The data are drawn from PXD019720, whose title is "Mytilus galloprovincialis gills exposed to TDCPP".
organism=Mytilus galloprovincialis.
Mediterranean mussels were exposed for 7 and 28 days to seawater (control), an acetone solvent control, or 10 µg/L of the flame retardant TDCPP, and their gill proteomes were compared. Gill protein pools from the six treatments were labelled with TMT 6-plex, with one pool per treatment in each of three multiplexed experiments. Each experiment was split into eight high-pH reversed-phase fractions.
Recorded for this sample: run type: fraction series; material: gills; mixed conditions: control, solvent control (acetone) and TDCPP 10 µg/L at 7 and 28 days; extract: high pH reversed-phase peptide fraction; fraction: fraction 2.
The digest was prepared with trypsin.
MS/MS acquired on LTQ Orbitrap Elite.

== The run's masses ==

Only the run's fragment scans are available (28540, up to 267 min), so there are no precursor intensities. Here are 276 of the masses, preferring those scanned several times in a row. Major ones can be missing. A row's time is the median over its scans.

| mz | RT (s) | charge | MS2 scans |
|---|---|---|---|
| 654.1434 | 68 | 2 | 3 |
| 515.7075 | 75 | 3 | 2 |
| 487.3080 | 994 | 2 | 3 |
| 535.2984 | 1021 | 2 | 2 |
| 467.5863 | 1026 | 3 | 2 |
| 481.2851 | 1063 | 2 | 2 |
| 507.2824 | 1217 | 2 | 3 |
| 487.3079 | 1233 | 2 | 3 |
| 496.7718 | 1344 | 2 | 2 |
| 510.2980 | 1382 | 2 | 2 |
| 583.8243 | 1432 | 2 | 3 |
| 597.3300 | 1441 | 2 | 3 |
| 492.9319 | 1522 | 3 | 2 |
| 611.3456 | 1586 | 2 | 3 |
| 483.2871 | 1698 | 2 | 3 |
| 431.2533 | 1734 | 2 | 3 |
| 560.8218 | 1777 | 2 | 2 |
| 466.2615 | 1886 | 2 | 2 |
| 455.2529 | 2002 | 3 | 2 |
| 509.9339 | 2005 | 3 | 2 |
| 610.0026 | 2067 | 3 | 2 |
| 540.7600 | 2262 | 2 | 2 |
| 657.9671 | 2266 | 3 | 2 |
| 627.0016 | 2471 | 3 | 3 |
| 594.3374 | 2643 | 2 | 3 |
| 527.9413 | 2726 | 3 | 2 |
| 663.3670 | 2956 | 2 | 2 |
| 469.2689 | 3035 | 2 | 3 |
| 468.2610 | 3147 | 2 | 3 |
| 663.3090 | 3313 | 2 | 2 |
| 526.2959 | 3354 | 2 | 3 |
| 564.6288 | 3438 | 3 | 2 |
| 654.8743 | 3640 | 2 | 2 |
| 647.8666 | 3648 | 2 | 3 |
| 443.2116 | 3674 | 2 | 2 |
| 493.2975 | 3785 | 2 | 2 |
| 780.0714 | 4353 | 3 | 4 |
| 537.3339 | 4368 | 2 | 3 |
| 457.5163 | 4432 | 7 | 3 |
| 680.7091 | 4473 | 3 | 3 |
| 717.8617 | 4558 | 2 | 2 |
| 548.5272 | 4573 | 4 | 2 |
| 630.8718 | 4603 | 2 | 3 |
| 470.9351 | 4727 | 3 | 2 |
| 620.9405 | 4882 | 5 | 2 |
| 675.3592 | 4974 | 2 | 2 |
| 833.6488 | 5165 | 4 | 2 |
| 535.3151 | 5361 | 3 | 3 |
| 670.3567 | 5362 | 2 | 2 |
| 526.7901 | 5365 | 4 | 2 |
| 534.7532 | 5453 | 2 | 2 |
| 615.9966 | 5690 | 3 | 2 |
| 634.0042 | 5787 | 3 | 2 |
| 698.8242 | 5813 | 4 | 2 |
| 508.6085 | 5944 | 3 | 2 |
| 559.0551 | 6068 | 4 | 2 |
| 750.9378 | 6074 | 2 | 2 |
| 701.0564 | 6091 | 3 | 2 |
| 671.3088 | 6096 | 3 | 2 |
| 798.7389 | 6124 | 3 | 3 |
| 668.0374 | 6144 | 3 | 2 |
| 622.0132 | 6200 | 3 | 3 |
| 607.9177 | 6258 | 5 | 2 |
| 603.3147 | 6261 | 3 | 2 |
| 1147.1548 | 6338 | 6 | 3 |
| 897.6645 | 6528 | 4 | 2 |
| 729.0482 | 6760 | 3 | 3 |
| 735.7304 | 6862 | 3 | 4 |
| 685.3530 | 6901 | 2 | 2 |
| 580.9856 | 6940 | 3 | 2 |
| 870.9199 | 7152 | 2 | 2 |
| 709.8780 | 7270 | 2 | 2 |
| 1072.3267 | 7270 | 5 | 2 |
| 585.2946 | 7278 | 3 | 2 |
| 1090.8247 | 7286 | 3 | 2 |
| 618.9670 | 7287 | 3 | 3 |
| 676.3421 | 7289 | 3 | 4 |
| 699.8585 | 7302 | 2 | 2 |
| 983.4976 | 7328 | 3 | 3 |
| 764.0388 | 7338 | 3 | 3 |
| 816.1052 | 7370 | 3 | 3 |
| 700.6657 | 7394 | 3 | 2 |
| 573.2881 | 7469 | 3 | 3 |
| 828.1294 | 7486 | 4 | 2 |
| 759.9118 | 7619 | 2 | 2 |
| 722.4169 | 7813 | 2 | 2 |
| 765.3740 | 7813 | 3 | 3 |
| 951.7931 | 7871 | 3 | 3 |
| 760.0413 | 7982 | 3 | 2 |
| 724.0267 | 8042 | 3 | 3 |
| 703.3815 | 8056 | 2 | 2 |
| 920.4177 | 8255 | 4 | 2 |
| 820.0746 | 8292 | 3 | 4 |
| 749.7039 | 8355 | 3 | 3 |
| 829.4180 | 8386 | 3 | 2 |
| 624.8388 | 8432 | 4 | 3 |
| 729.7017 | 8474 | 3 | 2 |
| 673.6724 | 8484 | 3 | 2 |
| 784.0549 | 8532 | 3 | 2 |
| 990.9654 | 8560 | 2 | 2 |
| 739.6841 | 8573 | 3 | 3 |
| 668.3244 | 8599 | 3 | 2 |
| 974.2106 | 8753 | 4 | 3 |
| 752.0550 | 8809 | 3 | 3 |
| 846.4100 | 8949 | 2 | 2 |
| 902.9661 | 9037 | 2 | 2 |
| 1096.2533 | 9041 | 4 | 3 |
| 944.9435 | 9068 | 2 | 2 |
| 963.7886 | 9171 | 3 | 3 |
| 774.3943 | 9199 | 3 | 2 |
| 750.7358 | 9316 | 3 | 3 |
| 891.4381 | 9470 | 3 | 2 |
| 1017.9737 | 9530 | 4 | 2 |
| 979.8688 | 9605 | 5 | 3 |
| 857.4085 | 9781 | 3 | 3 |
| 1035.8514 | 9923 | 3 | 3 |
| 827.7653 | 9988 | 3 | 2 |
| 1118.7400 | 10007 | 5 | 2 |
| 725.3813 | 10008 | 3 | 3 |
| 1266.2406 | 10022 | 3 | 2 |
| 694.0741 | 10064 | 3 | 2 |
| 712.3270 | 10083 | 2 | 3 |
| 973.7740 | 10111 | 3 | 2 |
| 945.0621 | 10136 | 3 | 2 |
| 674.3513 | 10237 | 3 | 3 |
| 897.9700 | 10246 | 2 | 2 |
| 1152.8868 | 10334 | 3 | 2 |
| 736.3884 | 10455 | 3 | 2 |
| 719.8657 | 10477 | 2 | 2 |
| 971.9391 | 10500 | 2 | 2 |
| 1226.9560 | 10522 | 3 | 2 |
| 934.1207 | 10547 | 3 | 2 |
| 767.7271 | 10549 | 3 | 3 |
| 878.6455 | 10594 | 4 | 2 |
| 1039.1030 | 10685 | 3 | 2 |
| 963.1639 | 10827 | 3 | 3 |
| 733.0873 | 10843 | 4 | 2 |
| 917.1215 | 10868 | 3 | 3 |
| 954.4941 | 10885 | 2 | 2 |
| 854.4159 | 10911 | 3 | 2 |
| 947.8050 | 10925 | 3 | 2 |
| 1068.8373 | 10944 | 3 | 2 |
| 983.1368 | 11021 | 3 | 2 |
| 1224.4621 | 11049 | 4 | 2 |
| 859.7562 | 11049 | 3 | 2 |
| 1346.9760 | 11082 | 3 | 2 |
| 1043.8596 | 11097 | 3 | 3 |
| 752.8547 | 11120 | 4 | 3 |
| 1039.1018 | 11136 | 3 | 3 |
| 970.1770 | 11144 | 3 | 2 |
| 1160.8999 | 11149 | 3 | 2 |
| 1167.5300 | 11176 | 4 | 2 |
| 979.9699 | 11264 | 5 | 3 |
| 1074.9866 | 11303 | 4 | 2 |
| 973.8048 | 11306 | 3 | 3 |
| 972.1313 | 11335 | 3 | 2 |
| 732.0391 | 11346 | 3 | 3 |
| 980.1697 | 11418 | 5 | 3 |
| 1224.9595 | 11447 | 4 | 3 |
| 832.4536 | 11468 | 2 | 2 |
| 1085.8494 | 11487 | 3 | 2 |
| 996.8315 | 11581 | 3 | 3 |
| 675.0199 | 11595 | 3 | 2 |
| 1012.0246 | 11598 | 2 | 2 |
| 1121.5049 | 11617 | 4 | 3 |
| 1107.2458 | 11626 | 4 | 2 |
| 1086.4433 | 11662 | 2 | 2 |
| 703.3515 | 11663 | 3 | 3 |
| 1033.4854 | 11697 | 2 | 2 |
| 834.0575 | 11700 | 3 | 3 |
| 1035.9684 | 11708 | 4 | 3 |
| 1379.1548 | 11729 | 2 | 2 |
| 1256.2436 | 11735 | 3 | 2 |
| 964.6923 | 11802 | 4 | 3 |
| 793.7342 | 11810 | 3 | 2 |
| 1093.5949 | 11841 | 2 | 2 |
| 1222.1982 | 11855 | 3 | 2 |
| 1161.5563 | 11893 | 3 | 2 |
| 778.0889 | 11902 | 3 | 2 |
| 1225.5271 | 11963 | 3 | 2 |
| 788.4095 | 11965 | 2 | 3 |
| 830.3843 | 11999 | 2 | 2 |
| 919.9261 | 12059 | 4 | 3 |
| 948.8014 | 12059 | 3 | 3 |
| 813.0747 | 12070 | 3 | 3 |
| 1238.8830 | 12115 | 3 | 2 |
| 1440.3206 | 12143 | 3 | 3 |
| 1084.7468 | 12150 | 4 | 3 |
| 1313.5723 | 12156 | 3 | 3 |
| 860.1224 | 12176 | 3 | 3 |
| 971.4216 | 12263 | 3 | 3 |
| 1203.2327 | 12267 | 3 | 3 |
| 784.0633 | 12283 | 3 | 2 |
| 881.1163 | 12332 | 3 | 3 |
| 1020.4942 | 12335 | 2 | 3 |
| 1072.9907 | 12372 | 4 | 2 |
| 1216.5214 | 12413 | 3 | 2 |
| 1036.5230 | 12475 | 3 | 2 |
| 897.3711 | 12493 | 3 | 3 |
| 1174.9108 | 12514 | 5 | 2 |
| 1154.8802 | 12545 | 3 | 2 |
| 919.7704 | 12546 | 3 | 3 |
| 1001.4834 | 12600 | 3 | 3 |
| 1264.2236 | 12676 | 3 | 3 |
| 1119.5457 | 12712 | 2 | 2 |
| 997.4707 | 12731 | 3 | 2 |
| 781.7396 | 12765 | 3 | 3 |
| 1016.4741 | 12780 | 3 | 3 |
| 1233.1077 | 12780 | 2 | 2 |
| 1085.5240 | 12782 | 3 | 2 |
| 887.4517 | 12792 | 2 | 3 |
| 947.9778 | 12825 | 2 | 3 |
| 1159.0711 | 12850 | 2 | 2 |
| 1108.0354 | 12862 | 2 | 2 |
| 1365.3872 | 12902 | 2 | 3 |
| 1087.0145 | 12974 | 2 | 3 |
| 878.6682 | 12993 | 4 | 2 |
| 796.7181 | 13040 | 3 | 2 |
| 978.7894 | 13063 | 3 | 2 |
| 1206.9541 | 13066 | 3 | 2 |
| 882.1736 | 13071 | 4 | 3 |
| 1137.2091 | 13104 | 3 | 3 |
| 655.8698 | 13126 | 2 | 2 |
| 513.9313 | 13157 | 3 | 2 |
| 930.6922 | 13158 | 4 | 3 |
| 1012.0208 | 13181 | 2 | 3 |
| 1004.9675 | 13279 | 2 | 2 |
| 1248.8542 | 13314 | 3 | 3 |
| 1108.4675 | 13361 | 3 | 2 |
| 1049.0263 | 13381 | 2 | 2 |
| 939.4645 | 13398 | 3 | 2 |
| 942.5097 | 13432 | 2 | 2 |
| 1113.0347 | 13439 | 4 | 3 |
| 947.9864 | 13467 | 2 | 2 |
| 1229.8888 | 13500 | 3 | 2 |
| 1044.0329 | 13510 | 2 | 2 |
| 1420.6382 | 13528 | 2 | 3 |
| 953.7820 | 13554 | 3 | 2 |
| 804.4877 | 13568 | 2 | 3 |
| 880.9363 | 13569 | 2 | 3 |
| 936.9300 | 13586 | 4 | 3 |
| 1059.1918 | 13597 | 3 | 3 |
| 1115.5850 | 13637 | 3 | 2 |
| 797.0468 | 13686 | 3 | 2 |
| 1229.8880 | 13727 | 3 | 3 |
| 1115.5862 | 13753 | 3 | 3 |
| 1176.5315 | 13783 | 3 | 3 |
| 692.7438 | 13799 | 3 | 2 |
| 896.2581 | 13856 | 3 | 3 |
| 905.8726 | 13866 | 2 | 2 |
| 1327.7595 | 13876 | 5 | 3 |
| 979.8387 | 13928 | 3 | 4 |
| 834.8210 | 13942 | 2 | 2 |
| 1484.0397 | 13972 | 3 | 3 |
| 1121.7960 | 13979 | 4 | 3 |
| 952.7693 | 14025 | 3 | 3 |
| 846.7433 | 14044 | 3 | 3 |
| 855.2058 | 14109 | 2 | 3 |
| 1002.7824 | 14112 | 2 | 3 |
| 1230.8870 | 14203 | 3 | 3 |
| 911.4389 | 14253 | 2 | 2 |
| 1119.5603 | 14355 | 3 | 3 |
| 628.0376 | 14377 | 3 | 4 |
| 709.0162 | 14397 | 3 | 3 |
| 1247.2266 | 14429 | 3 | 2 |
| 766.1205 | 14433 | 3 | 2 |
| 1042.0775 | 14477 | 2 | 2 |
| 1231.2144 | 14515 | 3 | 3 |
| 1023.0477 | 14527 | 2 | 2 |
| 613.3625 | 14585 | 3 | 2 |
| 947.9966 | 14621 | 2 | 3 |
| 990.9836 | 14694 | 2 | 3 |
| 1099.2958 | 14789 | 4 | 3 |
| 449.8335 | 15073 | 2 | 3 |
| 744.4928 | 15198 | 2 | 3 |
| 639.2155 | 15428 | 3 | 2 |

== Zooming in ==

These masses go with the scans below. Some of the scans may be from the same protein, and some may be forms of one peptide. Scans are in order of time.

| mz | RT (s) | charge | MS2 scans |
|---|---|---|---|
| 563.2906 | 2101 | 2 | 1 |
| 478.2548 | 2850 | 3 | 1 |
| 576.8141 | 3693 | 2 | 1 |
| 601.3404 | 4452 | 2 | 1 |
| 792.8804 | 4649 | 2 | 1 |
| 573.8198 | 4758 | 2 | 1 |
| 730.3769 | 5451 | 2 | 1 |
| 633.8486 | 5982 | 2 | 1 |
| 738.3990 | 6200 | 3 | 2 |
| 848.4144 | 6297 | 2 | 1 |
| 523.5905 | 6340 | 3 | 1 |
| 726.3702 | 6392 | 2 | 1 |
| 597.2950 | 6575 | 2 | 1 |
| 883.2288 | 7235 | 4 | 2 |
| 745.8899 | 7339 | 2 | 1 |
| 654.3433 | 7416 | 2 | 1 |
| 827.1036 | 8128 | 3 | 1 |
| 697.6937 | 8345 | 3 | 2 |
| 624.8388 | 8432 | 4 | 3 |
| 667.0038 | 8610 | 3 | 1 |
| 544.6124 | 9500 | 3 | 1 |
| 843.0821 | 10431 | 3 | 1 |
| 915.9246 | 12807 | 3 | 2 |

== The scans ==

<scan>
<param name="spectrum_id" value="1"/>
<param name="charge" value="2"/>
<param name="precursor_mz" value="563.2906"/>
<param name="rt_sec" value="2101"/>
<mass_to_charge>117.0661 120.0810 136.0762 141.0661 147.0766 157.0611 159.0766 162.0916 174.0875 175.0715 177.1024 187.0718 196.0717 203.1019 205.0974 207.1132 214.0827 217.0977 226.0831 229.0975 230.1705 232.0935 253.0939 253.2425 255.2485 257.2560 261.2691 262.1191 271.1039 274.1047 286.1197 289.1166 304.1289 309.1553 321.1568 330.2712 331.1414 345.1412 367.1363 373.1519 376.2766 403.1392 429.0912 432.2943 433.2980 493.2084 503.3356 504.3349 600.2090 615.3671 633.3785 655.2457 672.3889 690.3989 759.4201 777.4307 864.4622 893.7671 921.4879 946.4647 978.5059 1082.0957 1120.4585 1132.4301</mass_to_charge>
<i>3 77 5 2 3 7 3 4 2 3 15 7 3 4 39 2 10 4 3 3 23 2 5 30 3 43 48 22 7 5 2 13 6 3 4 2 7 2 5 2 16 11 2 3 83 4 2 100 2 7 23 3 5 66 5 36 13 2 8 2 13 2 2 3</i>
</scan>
Peak identities: y1 (376.28), y2 (433.30), y3 (504.33), y4 (633.38), y5 (690.40), y6 (777.43), y7 (864.46), y8 (921.49), y9 (978.51), b2 (205.10), b3 (262.12), b6 (493.21), y4-H2O (615.37), y5-H2O (672.39), y6-H2O (759.42), b4-H2O (331.14), a2 (177.10), internal SS-CO (147.08), internal SS-H2O (157.06), internal GE-CO (159.08), internal SS (175.07), internal GE (187.07), internal GSS-H2O (214.08), internal GSS (232.09), internal SGE (274.10), internal GGSS (289.12), internal SGEA (345.14), Imm-F (120.08), tag ion (230.17)
Peptide call: FGGSSGEAGK[TMT6plex]
Reliability: confident, 99%
From: Nucleolin (MGAL_10B047439, A0A8B6EPX2)

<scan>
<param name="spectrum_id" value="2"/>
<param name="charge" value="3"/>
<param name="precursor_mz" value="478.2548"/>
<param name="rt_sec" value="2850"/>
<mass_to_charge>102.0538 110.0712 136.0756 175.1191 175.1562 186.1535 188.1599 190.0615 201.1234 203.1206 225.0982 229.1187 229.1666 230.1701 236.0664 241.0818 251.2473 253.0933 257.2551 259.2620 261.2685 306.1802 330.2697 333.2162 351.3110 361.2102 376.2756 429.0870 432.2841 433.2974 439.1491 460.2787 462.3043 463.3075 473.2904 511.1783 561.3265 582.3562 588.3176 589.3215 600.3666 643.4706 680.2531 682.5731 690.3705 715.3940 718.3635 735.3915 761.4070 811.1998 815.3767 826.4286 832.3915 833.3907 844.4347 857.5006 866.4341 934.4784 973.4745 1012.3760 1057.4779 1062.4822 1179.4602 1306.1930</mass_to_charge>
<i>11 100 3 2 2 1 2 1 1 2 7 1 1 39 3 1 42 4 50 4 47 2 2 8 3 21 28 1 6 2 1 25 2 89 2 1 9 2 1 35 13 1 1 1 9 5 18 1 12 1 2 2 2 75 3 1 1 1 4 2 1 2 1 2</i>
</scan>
Peak identities: y1 (376.28), y2 (463.31), y3 (600.37), y4 (715.39), y5 (844.43), y6 (973.47), b1 (361.21), b2 (460.28), b3 (589.32), b4 (718.36), b5 (833.39), b7 (1057.48), y3-H2O (582.36), y5-H2O (826.43), b5-H2O (815.38), a1 (333.22), a2 (432.28), a3 (561.33), a4 (690.37), internal VE-CO (201.12), internal HS (225.10), internal VE (229.12), internal DH (253.09), internal EEDH (511.18), Imm-E (102.05), Imm-H (110.07), tag ion (230.17)
Peptide call: [TMT6plex]-MVEEDHSK[TMT6plex]
Reliability: confident, 99%
From: Reticulocalbin-3 (MGAL_10B027368, A0A8B6F3F2)

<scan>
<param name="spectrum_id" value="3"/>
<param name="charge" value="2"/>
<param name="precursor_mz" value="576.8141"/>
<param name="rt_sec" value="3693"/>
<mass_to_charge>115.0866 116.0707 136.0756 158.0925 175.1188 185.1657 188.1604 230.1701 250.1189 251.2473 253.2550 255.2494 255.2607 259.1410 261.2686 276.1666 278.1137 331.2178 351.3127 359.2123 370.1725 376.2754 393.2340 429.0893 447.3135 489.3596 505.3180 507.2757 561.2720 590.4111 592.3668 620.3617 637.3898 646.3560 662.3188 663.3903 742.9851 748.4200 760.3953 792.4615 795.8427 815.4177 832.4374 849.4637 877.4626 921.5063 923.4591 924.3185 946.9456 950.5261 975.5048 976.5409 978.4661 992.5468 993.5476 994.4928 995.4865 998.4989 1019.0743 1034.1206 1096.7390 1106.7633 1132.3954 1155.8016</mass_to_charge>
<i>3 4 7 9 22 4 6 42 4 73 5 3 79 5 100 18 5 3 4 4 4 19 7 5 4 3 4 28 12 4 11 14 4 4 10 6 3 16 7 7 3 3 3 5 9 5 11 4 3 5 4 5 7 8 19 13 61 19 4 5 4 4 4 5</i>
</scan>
Peak identities: y1 (175.12), y2 (276.17), y5 (646.36), y6 (760.40), b1 (393.23), b2 (507.28), b3 (620.36), b4 (748.42), b5 (877.46), y1-NH3 (158.09), y2-NH3 (259.14), a3 (592.37), a5 (849.46), Imm-Y (136.08), tag ion (230.17)
Peptide call: [TMT6plex]-YNLQETR
Reliability: likely, 80%
From: NmrA-like family domain-containing protein 1 (MGAL_10B052583, A0A8B6GK15), if the peptide is right

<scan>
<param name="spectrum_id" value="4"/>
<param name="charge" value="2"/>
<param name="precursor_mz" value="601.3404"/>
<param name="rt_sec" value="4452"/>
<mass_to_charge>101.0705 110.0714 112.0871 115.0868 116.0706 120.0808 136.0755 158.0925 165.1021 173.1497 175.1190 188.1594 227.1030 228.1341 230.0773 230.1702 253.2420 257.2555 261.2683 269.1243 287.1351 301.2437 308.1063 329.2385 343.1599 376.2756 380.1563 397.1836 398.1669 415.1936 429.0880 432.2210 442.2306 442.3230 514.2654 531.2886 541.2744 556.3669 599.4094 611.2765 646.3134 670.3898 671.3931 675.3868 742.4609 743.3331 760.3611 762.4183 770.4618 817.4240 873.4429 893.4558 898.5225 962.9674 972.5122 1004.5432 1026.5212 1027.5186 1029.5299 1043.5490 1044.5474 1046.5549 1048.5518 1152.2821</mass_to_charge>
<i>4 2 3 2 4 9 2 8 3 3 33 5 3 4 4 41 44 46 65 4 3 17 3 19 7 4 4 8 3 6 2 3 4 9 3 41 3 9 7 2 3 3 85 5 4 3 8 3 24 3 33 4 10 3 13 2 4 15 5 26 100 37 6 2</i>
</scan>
Peak identities: y1 (175.12), y3 (432.22), y4 (531.29), y5 (646.31), y6 (760.36), y7 (873.44), b1 (329.24), b2 (442.32), b3 (556.37), b4 (671.39), b5 (770.46), b6 (898.52), y1-NH3 (158.09), y2-NH3 (287.14), y3-NH3 (415.19), y4-NH3 (514.27), y6-NH3 (743.33), a1 (301.24), internal LND (343.16), internal LNDV (442.23), Imm-Q (101.07), Imm-R-NH3 (112.09), tag ion (230.17)
Peptide call: [TMT6plex]-VLNDVQER
Reliability: confident, 99%
From: RNA helicase (MGAL_10B028600, A0A8B6HFM6)

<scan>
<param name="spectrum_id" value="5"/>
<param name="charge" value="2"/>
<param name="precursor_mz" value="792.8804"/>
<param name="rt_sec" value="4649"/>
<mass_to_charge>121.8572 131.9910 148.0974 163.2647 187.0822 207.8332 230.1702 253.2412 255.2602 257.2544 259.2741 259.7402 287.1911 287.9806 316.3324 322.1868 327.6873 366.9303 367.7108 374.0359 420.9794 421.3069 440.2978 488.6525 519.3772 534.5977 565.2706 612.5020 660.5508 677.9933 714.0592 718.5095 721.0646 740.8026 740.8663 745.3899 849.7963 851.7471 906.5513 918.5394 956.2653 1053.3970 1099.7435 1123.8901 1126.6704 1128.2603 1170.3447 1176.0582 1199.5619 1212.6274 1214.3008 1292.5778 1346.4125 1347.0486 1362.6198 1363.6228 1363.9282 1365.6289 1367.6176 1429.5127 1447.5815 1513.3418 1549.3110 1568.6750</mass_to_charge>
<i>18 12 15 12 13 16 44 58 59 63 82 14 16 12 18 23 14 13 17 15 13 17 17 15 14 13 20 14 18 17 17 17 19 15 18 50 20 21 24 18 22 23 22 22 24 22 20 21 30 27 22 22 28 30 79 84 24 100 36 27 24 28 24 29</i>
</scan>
Peak identities: y2 (322.19), y4 (565.27), b1 (287.19), b5 (745.39), tag ion (230.17)
Peptide call: [TMT6plex]-GISEEQM[Oxidation]NEFR
Reliability: probable, 90%
From: Actinin alpha (MGAL_10B074205, A0A8B6H3U1)

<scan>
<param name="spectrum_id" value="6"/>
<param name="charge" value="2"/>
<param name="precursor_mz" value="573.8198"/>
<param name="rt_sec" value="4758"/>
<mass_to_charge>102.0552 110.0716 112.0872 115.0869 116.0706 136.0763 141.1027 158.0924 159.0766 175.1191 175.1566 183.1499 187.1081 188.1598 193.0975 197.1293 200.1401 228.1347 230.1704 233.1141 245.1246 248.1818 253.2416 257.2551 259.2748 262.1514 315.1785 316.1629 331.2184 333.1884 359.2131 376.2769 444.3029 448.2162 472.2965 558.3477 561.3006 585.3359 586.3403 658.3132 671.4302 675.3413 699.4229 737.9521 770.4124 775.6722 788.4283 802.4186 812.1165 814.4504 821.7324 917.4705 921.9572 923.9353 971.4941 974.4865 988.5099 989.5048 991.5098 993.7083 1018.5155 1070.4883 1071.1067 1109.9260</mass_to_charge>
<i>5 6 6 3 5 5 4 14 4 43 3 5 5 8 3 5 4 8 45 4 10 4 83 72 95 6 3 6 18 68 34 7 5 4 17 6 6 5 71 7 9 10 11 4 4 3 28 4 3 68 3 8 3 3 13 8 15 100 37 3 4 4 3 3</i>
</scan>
Peak identities: y1 (175.12), y2 (262.15), y3 (333.19), y4 (448.22), y5 (561.30), y6 (675.34), y7 (788.43), b1 (359.21), b2 (472.30), b3 (586.34), b4 (699.42), b5 (814.45), y1-NH3 (158.09), y2-NH3 (245.12), y3-H2O (315.18), y3-NH3 (316.16), y6-NH3 (658.31), y7-H2O (770.41), a1 (331.22), a2 (444.30), a3 (558.35), a4 (671.43), internal AS (159.08), internal LN-CO (200.14), internal LN (228.13), Imm-E (102.06), Imm-R-NH3 (112.09), tag ion (230.17)
Peptide call: [TMT6plex]-ELNIDASR
Reliability: confident, 98%
From: Uncharacterized protein (MGAL_10B025309, A0A8B6GM70)

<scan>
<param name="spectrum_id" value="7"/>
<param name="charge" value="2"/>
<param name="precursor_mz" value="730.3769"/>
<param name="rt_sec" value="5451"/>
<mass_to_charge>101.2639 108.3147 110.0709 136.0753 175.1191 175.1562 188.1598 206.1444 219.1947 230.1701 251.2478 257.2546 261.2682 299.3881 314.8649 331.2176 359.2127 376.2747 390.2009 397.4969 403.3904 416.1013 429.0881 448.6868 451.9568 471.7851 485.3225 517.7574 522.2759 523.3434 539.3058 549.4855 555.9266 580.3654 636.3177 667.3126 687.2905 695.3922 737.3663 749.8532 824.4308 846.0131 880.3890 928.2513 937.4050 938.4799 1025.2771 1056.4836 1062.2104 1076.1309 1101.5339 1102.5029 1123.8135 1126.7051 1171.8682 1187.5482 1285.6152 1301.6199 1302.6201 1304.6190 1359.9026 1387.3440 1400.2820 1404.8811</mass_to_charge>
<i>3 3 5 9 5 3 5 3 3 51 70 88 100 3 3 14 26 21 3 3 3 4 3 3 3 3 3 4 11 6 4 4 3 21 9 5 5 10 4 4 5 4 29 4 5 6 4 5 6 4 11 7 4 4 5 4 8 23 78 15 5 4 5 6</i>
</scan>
Peak identities: y1 (376.27), y2 (523.34), y3 (580.37), y4 (695.39), y5 (824.43), y6 (938.48), y7 (1101.53), b1 (359.21), b2 (522.28), b3 (636.32), b5 (880.39), b6 (937.41), a1 (331.22), Imm-Y (136.08), tag ion (230.17)
Peptide call: [TMT6plex]-EYNEDGFK[TMT6plex]
Reliability: confident, 99%
From: Centractin (MGAL_10B091562, A0A8B6FXI7)

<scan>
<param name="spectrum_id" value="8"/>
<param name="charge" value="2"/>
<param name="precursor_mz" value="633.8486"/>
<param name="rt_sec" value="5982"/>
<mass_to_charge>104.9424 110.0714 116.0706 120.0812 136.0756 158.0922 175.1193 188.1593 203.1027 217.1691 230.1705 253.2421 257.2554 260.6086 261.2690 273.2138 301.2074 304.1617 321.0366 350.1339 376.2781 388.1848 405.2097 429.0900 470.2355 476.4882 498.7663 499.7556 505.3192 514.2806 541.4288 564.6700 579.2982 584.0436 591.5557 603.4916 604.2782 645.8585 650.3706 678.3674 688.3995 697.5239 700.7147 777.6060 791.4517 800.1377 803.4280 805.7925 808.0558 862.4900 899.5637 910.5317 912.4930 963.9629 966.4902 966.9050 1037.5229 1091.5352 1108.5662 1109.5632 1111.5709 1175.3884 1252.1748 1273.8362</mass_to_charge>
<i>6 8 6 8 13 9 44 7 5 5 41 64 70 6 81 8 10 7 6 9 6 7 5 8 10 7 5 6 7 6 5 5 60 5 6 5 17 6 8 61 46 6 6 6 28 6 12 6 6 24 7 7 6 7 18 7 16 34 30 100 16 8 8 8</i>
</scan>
Peak identities: y1 (175.12), y2 (304.16), y3 (405.21), y6 (688.40), y7 (803.43), y8 (966.49), b1 (301.21), b3 (579.30), b4 (678.37), b5 (791.45), b6 (862.49), y1-NH3 (158.09), y3-NH3 (388.18), a1 (273.21), a4 (650.37), Imm-Y (136.08), tag ion (230.17)
Peptide call: [TMT6plex]-AYDVLATER
Reliability: confident, 99%
From: DUF7789 domain-containing protein (MGAL_10B007693, A0A8B6F460)

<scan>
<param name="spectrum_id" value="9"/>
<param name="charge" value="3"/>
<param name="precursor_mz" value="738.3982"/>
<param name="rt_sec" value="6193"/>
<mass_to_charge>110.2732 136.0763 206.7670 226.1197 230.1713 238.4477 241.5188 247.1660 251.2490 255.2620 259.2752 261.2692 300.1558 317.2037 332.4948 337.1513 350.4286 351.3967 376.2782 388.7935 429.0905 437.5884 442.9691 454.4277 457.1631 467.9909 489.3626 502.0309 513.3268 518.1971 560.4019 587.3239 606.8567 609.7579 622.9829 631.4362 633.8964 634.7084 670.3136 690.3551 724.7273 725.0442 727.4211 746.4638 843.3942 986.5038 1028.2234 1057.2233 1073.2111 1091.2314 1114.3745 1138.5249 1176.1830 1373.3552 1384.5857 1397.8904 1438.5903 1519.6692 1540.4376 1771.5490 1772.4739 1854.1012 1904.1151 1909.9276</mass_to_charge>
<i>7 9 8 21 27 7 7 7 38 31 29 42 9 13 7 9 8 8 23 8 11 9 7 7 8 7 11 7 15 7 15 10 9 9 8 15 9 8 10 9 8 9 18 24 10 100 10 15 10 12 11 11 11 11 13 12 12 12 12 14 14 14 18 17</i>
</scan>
Peak identities: y1 (376.28), y2 (489.36), y3 (560.40), y4 (631.44), y5 (746.46), b1 (317.20), b3 (513.33), b5 (727.42), b8 (986.50), tag ion (230.17)
Peptide call: [TMT6plex]-SPVVDSGDPQQQDAALK[TMT6plex]
Reliability: confident, 99%
From: Peroxin-19 (MGAL_10B046529, A0A8B6H8H9)

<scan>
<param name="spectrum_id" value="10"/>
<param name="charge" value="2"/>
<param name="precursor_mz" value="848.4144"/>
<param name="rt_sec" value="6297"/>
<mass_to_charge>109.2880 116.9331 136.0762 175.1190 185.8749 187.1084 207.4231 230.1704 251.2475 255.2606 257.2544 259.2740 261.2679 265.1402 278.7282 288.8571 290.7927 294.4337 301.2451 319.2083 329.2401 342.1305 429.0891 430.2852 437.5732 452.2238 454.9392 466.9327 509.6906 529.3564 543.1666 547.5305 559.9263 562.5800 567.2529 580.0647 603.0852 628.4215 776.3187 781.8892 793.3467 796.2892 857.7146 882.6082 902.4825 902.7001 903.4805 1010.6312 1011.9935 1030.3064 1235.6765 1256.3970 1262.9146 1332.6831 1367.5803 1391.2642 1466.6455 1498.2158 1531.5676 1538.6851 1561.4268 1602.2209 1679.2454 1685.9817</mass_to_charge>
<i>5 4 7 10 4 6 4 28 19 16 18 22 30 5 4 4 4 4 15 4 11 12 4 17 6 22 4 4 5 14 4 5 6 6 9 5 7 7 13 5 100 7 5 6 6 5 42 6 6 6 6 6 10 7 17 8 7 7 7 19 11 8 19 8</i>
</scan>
Peak identities: y1 (175.12), y3 (452.22), y4 (567.25), y6 (793.35), y11 (1367.58), b1 (329.24), b2 (430.29), b3 (529.36), b4 (628.42), b6 (903.48), y6-NH3 (776.32), a1 (301.25), internal DPE (342.13), Imm-Y (136.08), tag ion (230.17)
Peptide call: [TMT6plex]-VTVVC[Carbamidomethyl]DPEDYNR
Reliability: confident, 99%
From: Bifunctional purine biosynthesis protein ATIC (MGAL_10B056765, A0A8B6CPA4)

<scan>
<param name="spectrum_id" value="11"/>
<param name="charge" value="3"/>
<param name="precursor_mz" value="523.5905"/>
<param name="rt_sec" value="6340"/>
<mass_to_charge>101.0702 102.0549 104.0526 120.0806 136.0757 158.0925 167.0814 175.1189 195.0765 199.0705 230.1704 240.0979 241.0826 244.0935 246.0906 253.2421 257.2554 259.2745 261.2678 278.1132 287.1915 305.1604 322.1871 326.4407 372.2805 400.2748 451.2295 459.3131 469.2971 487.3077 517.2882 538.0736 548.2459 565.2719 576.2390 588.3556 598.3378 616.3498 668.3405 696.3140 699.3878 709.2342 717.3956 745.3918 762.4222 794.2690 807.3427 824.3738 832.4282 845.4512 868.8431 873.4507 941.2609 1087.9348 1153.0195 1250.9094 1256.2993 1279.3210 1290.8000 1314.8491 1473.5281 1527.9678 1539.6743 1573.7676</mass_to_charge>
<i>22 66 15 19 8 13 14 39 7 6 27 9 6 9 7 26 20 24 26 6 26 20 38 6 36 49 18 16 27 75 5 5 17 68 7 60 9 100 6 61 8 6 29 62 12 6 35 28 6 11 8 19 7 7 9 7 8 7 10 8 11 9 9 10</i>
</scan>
Against scan 5, the neutral mass is about 16.00 Da lighter. Recurring here: scan 5's b1, b5, y2 and y4.
Peak identities: y1 (175.12), y2 (322.19), y3 (451.23), y4 (565.27), y5 (696.31), y6 (824.37), b1 (287.19), b2 (400.27), b3 (487.31), b4 (616.35), b5 (745.39), b6 (873.45), y1-NH3 (158.09), y2-NH3 (305.16), y4-NH3 (548.25), y6-NH3 (807.34), y9-H2O(2+) (576.24), b3-H2O (469.30), b4-H2O (598.34), a2 (372.28), a3 (459.31), a4 (588.36), a5 (717.40), a6 (845.45), internal NE (244.09), internal MN (246.09), Imm-Q (101.07), Imm-E (102.05), Imm-M (104.05), Imm-F (120.08), tag ion (230.17)
Peptide call: [TMT6plex]-GISEEQMNEFR
Reliability: confident, 99%
From: Actinin alpha (MGAL_10B074205, A0A8B6H3U1)

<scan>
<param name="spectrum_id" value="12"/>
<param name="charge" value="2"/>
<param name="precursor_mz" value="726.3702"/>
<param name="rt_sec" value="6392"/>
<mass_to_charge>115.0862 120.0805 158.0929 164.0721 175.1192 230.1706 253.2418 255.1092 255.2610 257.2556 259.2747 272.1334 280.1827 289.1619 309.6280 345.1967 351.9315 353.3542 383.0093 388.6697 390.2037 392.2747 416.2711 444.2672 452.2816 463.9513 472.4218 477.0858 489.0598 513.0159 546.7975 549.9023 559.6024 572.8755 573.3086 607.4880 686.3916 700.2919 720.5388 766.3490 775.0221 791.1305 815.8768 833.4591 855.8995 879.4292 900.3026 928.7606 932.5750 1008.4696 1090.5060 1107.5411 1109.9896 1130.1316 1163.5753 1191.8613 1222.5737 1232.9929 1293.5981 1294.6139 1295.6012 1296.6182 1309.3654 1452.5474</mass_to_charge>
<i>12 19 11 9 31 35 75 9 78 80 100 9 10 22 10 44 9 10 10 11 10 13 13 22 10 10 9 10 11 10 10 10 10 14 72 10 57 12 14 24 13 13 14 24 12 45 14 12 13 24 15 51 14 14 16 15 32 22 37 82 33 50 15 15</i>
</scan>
Peak identities: y1 (175.12), y2 (289.16), y6 (766.35), y7 (879.43), y8 (1008.47), y9 (1107.54), b1 (345.20), b2 (444.27), b3 (573.31), b4 (686.39), b5 (833.46), b8 (1163.58), y1-NH3 (158.09), y2-NH3 (272.13), y9-NH3 (1090.51), a2 (416.27), internal EIF (390.20), Imm-F (120.08), tag ion (230.17)
Peptide call: [TMT6plex]-DVEIFNSENR
Reliability: confident, 99%
From: Putative selenate reductase molybdopterin-binding subunit (MGAL_10B083158, A0A8B6D0K8)

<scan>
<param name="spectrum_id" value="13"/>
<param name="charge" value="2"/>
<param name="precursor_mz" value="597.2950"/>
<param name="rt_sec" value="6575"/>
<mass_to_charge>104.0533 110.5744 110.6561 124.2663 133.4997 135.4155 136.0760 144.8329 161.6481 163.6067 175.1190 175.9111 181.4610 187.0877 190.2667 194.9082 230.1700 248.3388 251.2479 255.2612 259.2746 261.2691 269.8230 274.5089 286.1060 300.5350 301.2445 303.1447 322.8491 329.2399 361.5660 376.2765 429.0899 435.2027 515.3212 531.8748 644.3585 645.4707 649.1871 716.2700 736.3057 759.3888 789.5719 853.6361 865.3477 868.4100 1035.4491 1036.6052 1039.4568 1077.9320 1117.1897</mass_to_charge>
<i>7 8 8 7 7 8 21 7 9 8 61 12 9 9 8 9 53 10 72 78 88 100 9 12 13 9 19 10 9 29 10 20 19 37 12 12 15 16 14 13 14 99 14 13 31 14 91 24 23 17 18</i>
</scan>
Peak identities: none made
Peptide call: none found

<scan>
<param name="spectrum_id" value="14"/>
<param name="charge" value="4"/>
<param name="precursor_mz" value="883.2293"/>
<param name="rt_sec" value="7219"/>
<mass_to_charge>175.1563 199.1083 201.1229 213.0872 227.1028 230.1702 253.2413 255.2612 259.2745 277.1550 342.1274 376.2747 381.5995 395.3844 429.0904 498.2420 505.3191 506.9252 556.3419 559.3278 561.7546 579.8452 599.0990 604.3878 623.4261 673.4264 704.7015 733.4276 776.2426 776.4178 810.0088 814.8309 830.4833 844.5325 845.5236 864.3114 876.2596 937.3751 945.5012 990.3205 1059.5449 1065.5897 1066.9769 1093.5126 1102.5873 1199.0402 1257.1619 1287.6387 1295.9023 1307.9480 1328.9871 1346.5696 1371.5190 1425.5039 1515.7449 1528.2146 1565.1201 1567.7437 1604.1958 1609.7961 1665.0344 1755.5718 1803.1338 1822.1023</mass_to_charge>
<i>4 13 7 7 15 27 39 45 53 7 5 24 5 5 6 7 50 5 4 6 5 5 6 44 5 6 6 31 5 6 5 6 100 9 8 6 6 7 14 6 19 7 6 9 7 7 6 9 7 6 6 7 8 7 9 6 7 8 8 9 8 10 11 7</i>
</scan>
Peak identities: y1 (376.27), y2 (505.32), y3 (604.39), y4 (733.43), y5 (830.48), y6 (945.50), y7 (1059.54), y9 (1287.64), y11 (1515.74), b3 (844.53), b12(2+) (1065.59), internal DPE (342.13), tag ion (230.17)
Peptide call: [TMT6plex]-EK[TMT6plex]QPETK[TMT6plex]EEEVDIDLNDPEVEK[TMT6plex]
Reliability: confident, 99%
From: Peroxin-19 (MGAL_10B046529, A0A8B6H8H9)

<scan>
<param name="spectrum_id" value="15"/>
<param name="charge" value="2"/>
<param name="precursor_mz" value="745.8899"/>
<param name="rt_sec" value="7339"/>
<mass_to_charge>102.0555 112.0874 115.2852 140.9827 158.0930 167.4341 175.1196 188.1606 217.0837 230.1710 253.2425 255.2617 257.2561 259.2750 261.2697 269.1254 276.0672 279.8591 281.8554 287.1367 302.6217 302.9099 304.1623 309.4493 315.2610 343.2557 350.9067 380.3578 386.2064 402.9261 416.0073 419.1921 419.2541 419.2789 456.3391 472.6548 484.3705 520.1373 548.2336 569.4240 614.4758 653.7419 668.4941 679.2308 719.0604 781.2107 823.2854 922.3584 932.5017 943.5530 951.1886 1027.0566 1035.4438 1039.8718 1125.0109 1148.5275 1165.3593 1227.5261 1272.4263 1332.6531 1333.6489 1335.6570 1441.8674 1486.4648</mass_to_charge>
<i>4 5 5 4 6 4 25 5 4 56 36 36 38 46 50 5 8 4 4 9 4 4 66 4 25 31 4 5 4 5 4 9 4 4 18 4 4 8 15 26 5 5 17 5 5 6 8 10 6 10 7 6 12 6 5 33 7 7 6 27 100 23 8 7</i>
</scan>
Peak identities: y1 (175.12), y2 (304.16), y3 (419.19), y4 (548.23), y6 (823.29), y7 (922.36), y8 (1035.44), y9 (1148.53), b1 (343.26), b2 (456.34), b3 (569.42), b4 (668.49), b6 (943.55), y1-NH3 (158.09), y2-NH3 (287.14), a1 (315.26), internal C[Carbamidomethyl]DED (520.14), Imm-E (102.06), Imm-R-NH3 (112.09), tag ion (230.17)
Peptide call: [TMT6plex]-IILVC[Carbamidomethyl]DEDER
Reliability: confident, 99%
From: Centrosomal protein CEP41 (MGAL_10B063137, A0A8B6BVY8)

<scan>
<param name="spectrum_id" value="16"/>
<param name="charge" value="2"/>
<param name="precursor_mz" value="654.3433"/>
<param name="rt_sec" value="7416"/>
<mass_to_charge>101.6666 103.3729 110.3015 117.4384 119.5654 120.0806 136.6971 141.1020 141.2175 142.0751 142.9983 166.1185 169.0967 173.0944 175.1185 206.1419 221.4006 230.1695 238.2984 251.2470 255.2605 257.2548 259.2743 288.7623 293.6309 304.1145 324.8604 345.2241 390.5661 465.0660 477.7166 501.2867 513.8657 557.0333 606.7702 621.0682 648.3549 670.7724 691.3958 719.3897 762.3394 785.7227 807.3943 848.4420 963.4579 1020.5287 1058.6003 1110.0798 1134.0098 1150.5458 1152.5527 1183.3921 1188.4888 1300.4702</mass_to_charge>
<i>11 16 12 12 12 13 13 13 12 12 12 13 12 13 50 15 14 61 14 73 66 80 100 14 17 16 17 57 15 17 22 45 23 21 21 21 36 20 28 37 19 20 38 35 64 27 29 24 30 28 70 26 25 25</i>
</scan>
Peak identities: y1 (175.12), y3 (345.22), y7 (807.39), b3 (501.29), b4 (648.35), b5 (719.39), b6 (848.44), b7 (963.46), a5 (691.40), Imm-F (120.08), tag ion (230.17)
Peptide call: [TMT6plex]-VGDFAEDIGR
Reliability: confident, 98%
From: Receptor expression-enhancing protein (MGAL_10B019678, A0A8B6C295)

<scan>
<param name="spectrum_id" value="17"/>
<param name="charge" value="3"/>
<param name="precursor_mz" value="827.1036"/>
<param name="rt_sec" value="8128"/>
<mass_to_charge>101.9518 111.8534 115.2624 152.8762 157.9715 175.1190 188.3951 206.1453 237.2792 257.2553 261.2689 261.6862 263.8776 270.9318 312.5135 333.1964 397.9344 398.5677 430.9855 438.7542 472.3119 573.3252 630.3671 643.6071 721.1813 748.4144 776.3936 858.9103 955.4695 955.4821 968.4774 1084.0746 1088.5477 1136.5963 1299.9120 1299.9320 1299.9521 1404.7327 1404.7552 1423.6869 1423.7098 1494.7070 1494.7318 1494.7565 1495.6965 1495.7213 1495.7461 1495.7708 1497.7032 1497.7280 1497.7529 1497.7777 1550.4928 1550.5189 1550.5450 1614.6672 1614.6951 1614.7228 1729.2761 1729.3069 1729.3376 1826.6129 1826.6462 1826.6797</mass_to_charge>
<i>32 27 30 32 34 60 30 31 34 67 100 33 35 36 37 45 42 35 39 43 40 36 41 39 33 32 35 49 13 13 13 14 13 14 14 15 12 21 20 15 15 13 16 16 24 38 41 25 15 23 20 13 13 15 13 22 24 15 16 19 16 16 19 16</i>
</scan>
Peak identities: none made
Peptide call: unassigned

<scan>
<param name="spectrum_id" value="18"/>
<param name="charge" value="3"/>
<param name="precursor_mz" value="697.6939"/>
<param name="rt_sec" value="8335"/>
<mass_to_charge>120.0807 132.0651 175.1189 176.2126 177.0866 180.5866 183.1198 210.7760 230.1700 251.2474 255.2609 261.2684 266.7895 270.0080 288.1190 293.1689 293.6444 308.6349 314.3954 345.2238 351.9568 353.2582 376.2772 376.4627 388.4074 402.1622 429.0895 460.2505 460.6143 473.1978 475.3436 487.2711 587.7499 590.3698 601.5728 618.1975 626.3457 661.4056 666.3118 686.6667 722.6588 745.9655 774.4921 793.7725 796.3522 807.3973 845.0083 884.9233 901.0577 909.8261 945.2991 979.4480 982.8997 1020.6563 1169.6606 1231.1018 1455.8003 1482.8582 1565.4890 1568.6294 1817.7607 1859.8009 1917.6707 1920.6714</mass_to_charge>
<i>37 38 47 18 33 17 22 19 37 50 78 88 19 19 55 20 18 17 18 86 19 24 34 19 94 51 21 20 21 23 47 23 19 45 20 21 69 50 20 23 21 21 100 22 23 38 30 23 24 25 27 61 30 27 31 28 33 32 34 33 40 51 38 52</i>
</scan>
Against scan 16, the neutral mass is about 783.39 Da heavier. Recurring here: that scan's y1, y3 and y7.
Peak identities: y1 (175.12), y3 (345.22), y4 (460.25), y7 (807.40), y9 (979.45), b3 (487.27), b4-NH3 (626.35), Imm-F (120.08), tag ion (230.17)
Peptide call: [TMT6plex]-AADRLQEVGDFAEDIGR
Reliability: probable, 90%
From: Receptor expression-enhancing protein (MGAL_10B019678, A0A8B6C295)

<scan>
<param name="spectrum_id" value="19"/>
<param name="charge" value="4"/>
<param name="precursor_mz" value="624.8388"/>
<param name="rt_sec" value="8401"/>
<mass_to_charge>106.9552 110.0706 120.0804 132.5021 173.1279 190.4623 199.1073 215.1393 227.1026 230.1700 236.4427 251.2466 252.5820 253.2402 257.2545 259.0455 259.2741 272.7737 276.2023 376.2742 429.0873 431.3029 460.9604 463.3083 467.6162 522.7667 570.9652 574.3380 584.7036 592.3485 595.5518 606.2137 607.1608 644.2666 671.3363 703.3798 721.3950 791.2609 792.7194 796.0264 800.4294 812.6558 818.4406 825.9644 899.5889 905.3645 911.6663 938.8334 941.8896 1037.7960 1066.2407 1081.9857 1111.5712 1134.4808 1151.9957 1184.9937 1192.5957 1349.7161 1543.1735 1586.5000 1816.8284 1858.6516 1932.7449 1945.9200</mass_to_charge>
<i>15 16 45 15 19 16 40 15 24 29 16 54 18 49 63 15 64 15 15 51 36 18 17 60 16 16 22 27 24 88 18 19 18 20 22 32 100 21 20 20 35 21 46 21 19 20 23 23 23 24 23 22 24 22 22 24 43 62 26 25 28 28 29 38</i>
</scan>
Peak identities: y1 (376.27), y2 (463.31), y3 (592.35), y4 (721.40), y5 (818.44), b7 (1349.72), y3-H2O (574.34), y4-H2O (703.38), y5-H2O (800.43), Imm-F (120.08), tag ion (230.17)
Peptide call: [TMT6plex]-K[TMT6plex]LEEEFDELSPEESK[TMT6plex]
Reliability: probable, 90%
From: Reticulocalbin-3 (MGAL_10B027368, A0A8B6F3F2)

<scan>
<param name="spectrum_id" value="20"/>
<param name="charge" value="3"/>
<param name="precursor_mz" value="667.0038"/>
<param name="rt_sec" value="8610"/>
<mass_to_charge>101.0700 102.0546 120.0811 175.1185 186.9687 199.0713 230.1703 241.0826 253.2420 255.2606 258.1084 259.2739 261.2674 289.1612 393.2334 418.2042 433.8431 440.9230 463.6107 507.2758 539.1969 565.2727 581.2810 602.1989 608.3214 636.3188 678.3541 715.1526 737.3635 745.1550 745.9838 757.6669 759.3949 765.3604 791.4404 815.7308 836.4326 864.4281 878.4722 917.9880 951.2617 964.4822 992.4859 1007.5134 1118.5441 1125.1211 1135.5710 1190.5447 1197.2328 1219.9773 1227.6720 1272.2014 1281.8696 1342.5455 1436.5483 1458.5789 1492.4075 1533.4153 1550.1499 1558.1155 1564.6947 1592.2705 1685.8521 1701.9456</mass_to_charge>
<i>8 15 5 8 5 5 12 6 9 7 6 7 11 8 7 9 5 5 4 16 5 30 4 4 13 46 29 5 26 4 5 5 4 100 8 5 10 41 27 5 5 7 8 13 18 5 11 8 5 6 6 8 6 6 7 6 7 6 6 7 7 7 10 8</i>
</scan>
Peak identities: y1 (175.12), y2 (289.16), y3 (418.20), y4 (565.27), y5 (678.35), y6 (791.44), y7 (878.47), y8 (1007.51), y9 (1135.57), b1 (393.23), b2 (507.28), b3 (636.32), b4 (765.36), b5 (864.43), b6 (992.49), y9-NH3 (1118.54), b8-H2O (1190.54), a3 (608.32), a4 (737.36), a5 (836.43), internal QE (258.11), Imm-Q (101.07), Imm-E (102.05), Imm-F (120.08), tag ion (230.17)
Peptide call: [TMT6plex]-YNEEVQESLIFENR
Reliability: confident, 99%
From: Actinin alpha (MGAL_10B074205, A0A8B6H3U1)

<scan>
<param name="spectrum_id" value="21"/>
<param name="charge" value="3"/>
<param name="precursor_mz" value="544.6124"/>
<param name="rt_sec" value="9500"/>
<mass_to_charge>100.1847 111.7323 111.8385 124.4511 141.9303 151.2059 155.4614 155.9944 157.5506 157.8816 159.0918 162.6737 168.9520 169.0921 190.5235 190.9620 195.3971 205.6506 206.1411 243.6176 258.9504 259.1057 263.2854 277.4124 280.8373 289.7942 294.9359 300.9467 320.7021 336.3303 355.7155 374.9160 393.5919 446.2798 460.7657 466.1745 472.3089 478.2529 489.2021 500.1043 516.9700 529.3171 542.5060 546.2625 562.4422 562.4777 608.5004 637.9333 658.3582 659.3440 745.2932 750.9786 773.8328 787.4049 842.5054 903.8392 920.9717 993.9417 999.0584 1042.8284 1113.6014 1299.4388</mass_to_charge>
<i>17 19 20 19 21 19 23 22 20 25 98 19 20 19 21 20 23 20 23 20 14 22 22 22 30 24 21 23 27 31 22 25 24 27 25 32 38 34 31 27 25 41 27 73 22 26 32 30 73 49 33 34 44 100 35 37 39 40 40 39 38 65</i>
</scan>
Peak identities: y4 (546.26), y5 (659.34), b3 (529.32), b4 (658.36), b5 (787.40), Imm-W (159.09)
Peptide call: [TMT6plex]-DALEEWIQENR
Reliability: likely, 80%
From: Peroxin-19 (MGAL_10B046529, A0A8B6H8H9), if the peptide is right

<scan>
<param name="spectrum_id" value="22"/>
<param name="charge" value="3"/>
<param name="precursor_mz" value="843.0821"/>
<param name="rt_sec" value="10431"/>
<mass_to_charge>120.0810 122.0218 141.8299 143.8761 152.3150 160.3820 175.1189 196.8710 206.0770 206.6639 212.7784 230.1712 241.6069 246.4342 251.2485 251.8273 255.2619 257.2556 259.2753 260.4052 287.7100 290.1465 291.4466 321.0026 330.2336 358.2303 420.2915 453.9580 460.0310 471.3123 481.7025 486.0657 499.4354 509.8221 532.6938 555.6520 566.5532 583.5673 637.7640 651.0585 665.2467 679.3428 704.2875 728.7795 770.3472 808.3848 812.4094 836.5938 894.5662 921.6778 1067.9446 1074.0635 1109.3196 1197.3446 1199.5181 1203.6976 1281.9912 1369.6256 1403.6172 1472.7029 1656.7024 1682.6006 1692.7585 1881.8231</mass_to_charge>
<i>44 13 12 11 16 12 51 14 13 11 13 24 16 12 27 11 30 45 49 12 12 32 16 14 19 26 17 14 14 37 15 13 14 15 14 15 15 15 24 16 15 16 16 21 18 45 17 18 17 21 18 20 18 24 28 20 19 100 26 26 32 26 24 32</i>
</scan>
Peak identities: y1 (175.12), y2 (290.15), y5 (679.34), y6 (808.38), y9 (1199.52), y11 (1369.63), y14 (1656.70), b1 (358.23), b2 (471.31), a1 (330.23), Imm-F (120.08), tag ion (230.17)
Peptide call: [TMT6plex]-QLPFRGDDGIFEDEFIEDR
Reliability: confident, 99%
From: Sorting nexin-3 (MGAL_10B035905, A0A8B6CN16)

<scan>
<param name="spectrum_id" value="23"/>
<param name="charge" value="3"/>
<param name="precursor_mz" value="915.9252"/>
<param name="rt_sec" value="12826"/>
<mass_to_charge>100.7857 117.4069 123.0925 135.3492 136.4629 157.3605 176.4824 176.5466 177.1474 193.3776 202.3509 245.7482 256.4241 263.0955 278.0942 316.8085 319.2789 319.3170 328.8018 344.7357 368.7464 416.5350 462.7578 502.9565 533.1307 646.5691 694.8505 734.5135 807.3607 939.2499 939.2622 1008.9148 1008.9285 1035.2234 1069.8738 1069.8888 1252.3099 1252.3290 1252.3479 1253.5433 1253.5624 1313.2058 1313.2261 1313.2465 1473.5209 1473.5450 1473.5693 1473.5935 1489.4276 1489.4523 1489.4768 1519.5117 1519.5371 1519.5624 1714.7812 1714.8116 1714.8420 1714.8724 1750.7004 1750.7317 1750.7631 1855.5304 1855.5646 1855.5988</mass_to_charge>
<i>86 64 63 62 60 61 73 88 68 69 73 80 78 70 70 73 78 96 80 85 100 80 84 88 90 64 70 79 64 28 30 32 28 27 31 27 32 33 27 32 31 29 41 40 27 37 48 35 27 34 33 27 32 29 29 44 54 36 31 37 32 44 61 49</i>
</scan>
Peak identities: none made
Peptide call: no confident match

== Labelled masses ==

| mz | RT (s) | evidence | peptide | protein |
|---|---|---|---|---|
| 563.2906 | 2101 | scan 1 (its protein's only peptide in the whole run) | FGGSSGEAGK[TMT6plex] | Nucleolin (A0A8B6EPX2) (rests on one peptide) |
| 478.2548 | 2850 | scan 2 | [TMT6plex]-MVEEDHSK[TMT6plex] | Reticulocalbin-3 (A0A8B6F3F2) |
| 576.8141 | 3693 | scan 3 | [TMT6plex]-YNLQETR (uncertain) | NmrA-like family domain-containing protein 1 (A0A8B6GK15), if the peptide is right |
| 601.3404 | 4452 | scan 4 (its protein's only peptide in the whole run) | [TMT6plex]-VLNDVQER | RNA helicase (A0A8B6HFM6) (rests on one peptide) |
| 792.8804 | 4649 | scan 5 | [TMT6plex]-GISEEQM[Oxidation]NEFR | Actinin alpha (A0A8B6H3U1) |
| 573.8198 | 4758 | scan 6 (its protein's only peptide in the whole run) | [TMT6plex]-ELNIDASR | Uncharacterized protein (A0A8B6GM70) (rests on one peptide) |
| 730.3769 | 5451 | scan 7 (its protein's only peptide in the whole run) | [TMT6plex]-EYNEDGFK[TMT6plex] | Centractin (A0A8B6FXI7) (rests on one peptide) |
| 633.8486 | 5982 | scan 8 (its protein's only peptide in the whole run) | [TMT6plex]-AYDVLATER | DUF7789 domain-containing protein (A0A8B6F460) (rests on one peptide) |
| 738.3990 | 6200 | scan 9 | [TMT6plex]-SPVVDSGDPQQQDAALK[TMT6plex] | Peroxin-19 (A0A8B6H8H9) |
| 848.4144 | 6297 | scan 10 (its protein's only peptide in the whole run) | [TMT6plex]-VTVVC[Carbamidomethyl]DPEDYNR | Bifunctional purine biosynthesis protein ATIC (A0A8B6CPA4) (rests on one peptide) |
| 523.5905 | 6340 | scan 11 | [TMT6plex]-GISEEQMNEFR | Actinin alpha (A0A8B6H3U1) |
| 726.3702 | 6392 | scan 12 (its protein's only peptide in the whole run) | [TMT6plex]-DVEIFNSENR | Putative selenate reductase molybdopterin-binding subunit (A0A8B6D0K8) (rests on one peptide) |
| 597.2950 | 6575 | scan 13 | unknown | - |
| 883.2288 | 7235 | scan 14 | [TMT6plex]-EK[TMT6plex]QPETK[TMT6plex]EEEVDIDLNDPEVEK[TMT6plex] | Peroxin-19 (A0A8B6H8H9) |
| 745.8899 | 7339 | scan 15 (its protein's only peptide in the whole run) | [TMT6plex]-IILVC[Carbamidomethyl]DEDER | Centrosomal protein CEP41 (A0A8B6BVY8) (rests on one peptide) |
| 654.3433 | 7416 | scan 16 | [TMT6plex]-VGDFAEDIGR | Receptor expression-enhancing protein (A0A8B6C295) |
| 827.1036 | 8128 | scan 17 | unknown | - |
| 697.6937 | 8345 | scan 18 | [TMT6plex]-AADRLQEVGDFAEDIGR | Receptor expression-enhancing protein (A0A8B6C295) |
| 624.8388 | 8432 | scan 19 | [TMT6plex]-K[TMT6plex]LEEEFDELSPEESK[TMT6plex] | Reticulocalbin-3 (A0A8B6F3F2) |
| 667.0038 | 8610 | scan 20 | [TMT6plex]-YNEEVQESLIFENR | Actinin alpha (A0A8B6H3U1) |
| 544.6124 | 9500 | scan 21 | [TMT6plex]-DALEEWIQENR (uncertain) | Peroxin-19 (A0A8B6H8H9), if the peptide is right |
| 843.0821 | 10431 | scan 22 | [TMT6plex]-QLPFRGDDGIFEDEFIEDR | Sorting nexin-3 (A0A8B6CN16) |
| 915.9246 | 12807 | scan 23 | unknown | - |

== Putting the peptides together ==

- Scans 2 and 19: 2 peptides of Reticulocalbin-3 (MGAL_10B027368, A0A8B6F3F2). These scans cover residues 65-79 and 167-174 of its 323 residues.
- Scans 5, 11 and 20: 2 peptides of Actinin alpha (MGAL_10B074205, A0A8B6H3U1). These scans cover residues 500-513 and 551-561 of its 701 residues.
- Scans 9 and 14: 2 peptides of Peroxin-19 (MGAL_10B046529, A0A8B6H8H9). These scans cover residues 76-92 and 183-204 of its 797 residues. Scan 21 may belong here too.
- Scans 16 and 18: 2 peptides of Receptor expression-enhancing protein (MGAL_10B019678, A0A8B6C295). These scans cover residues 166-182 of its 200 residues.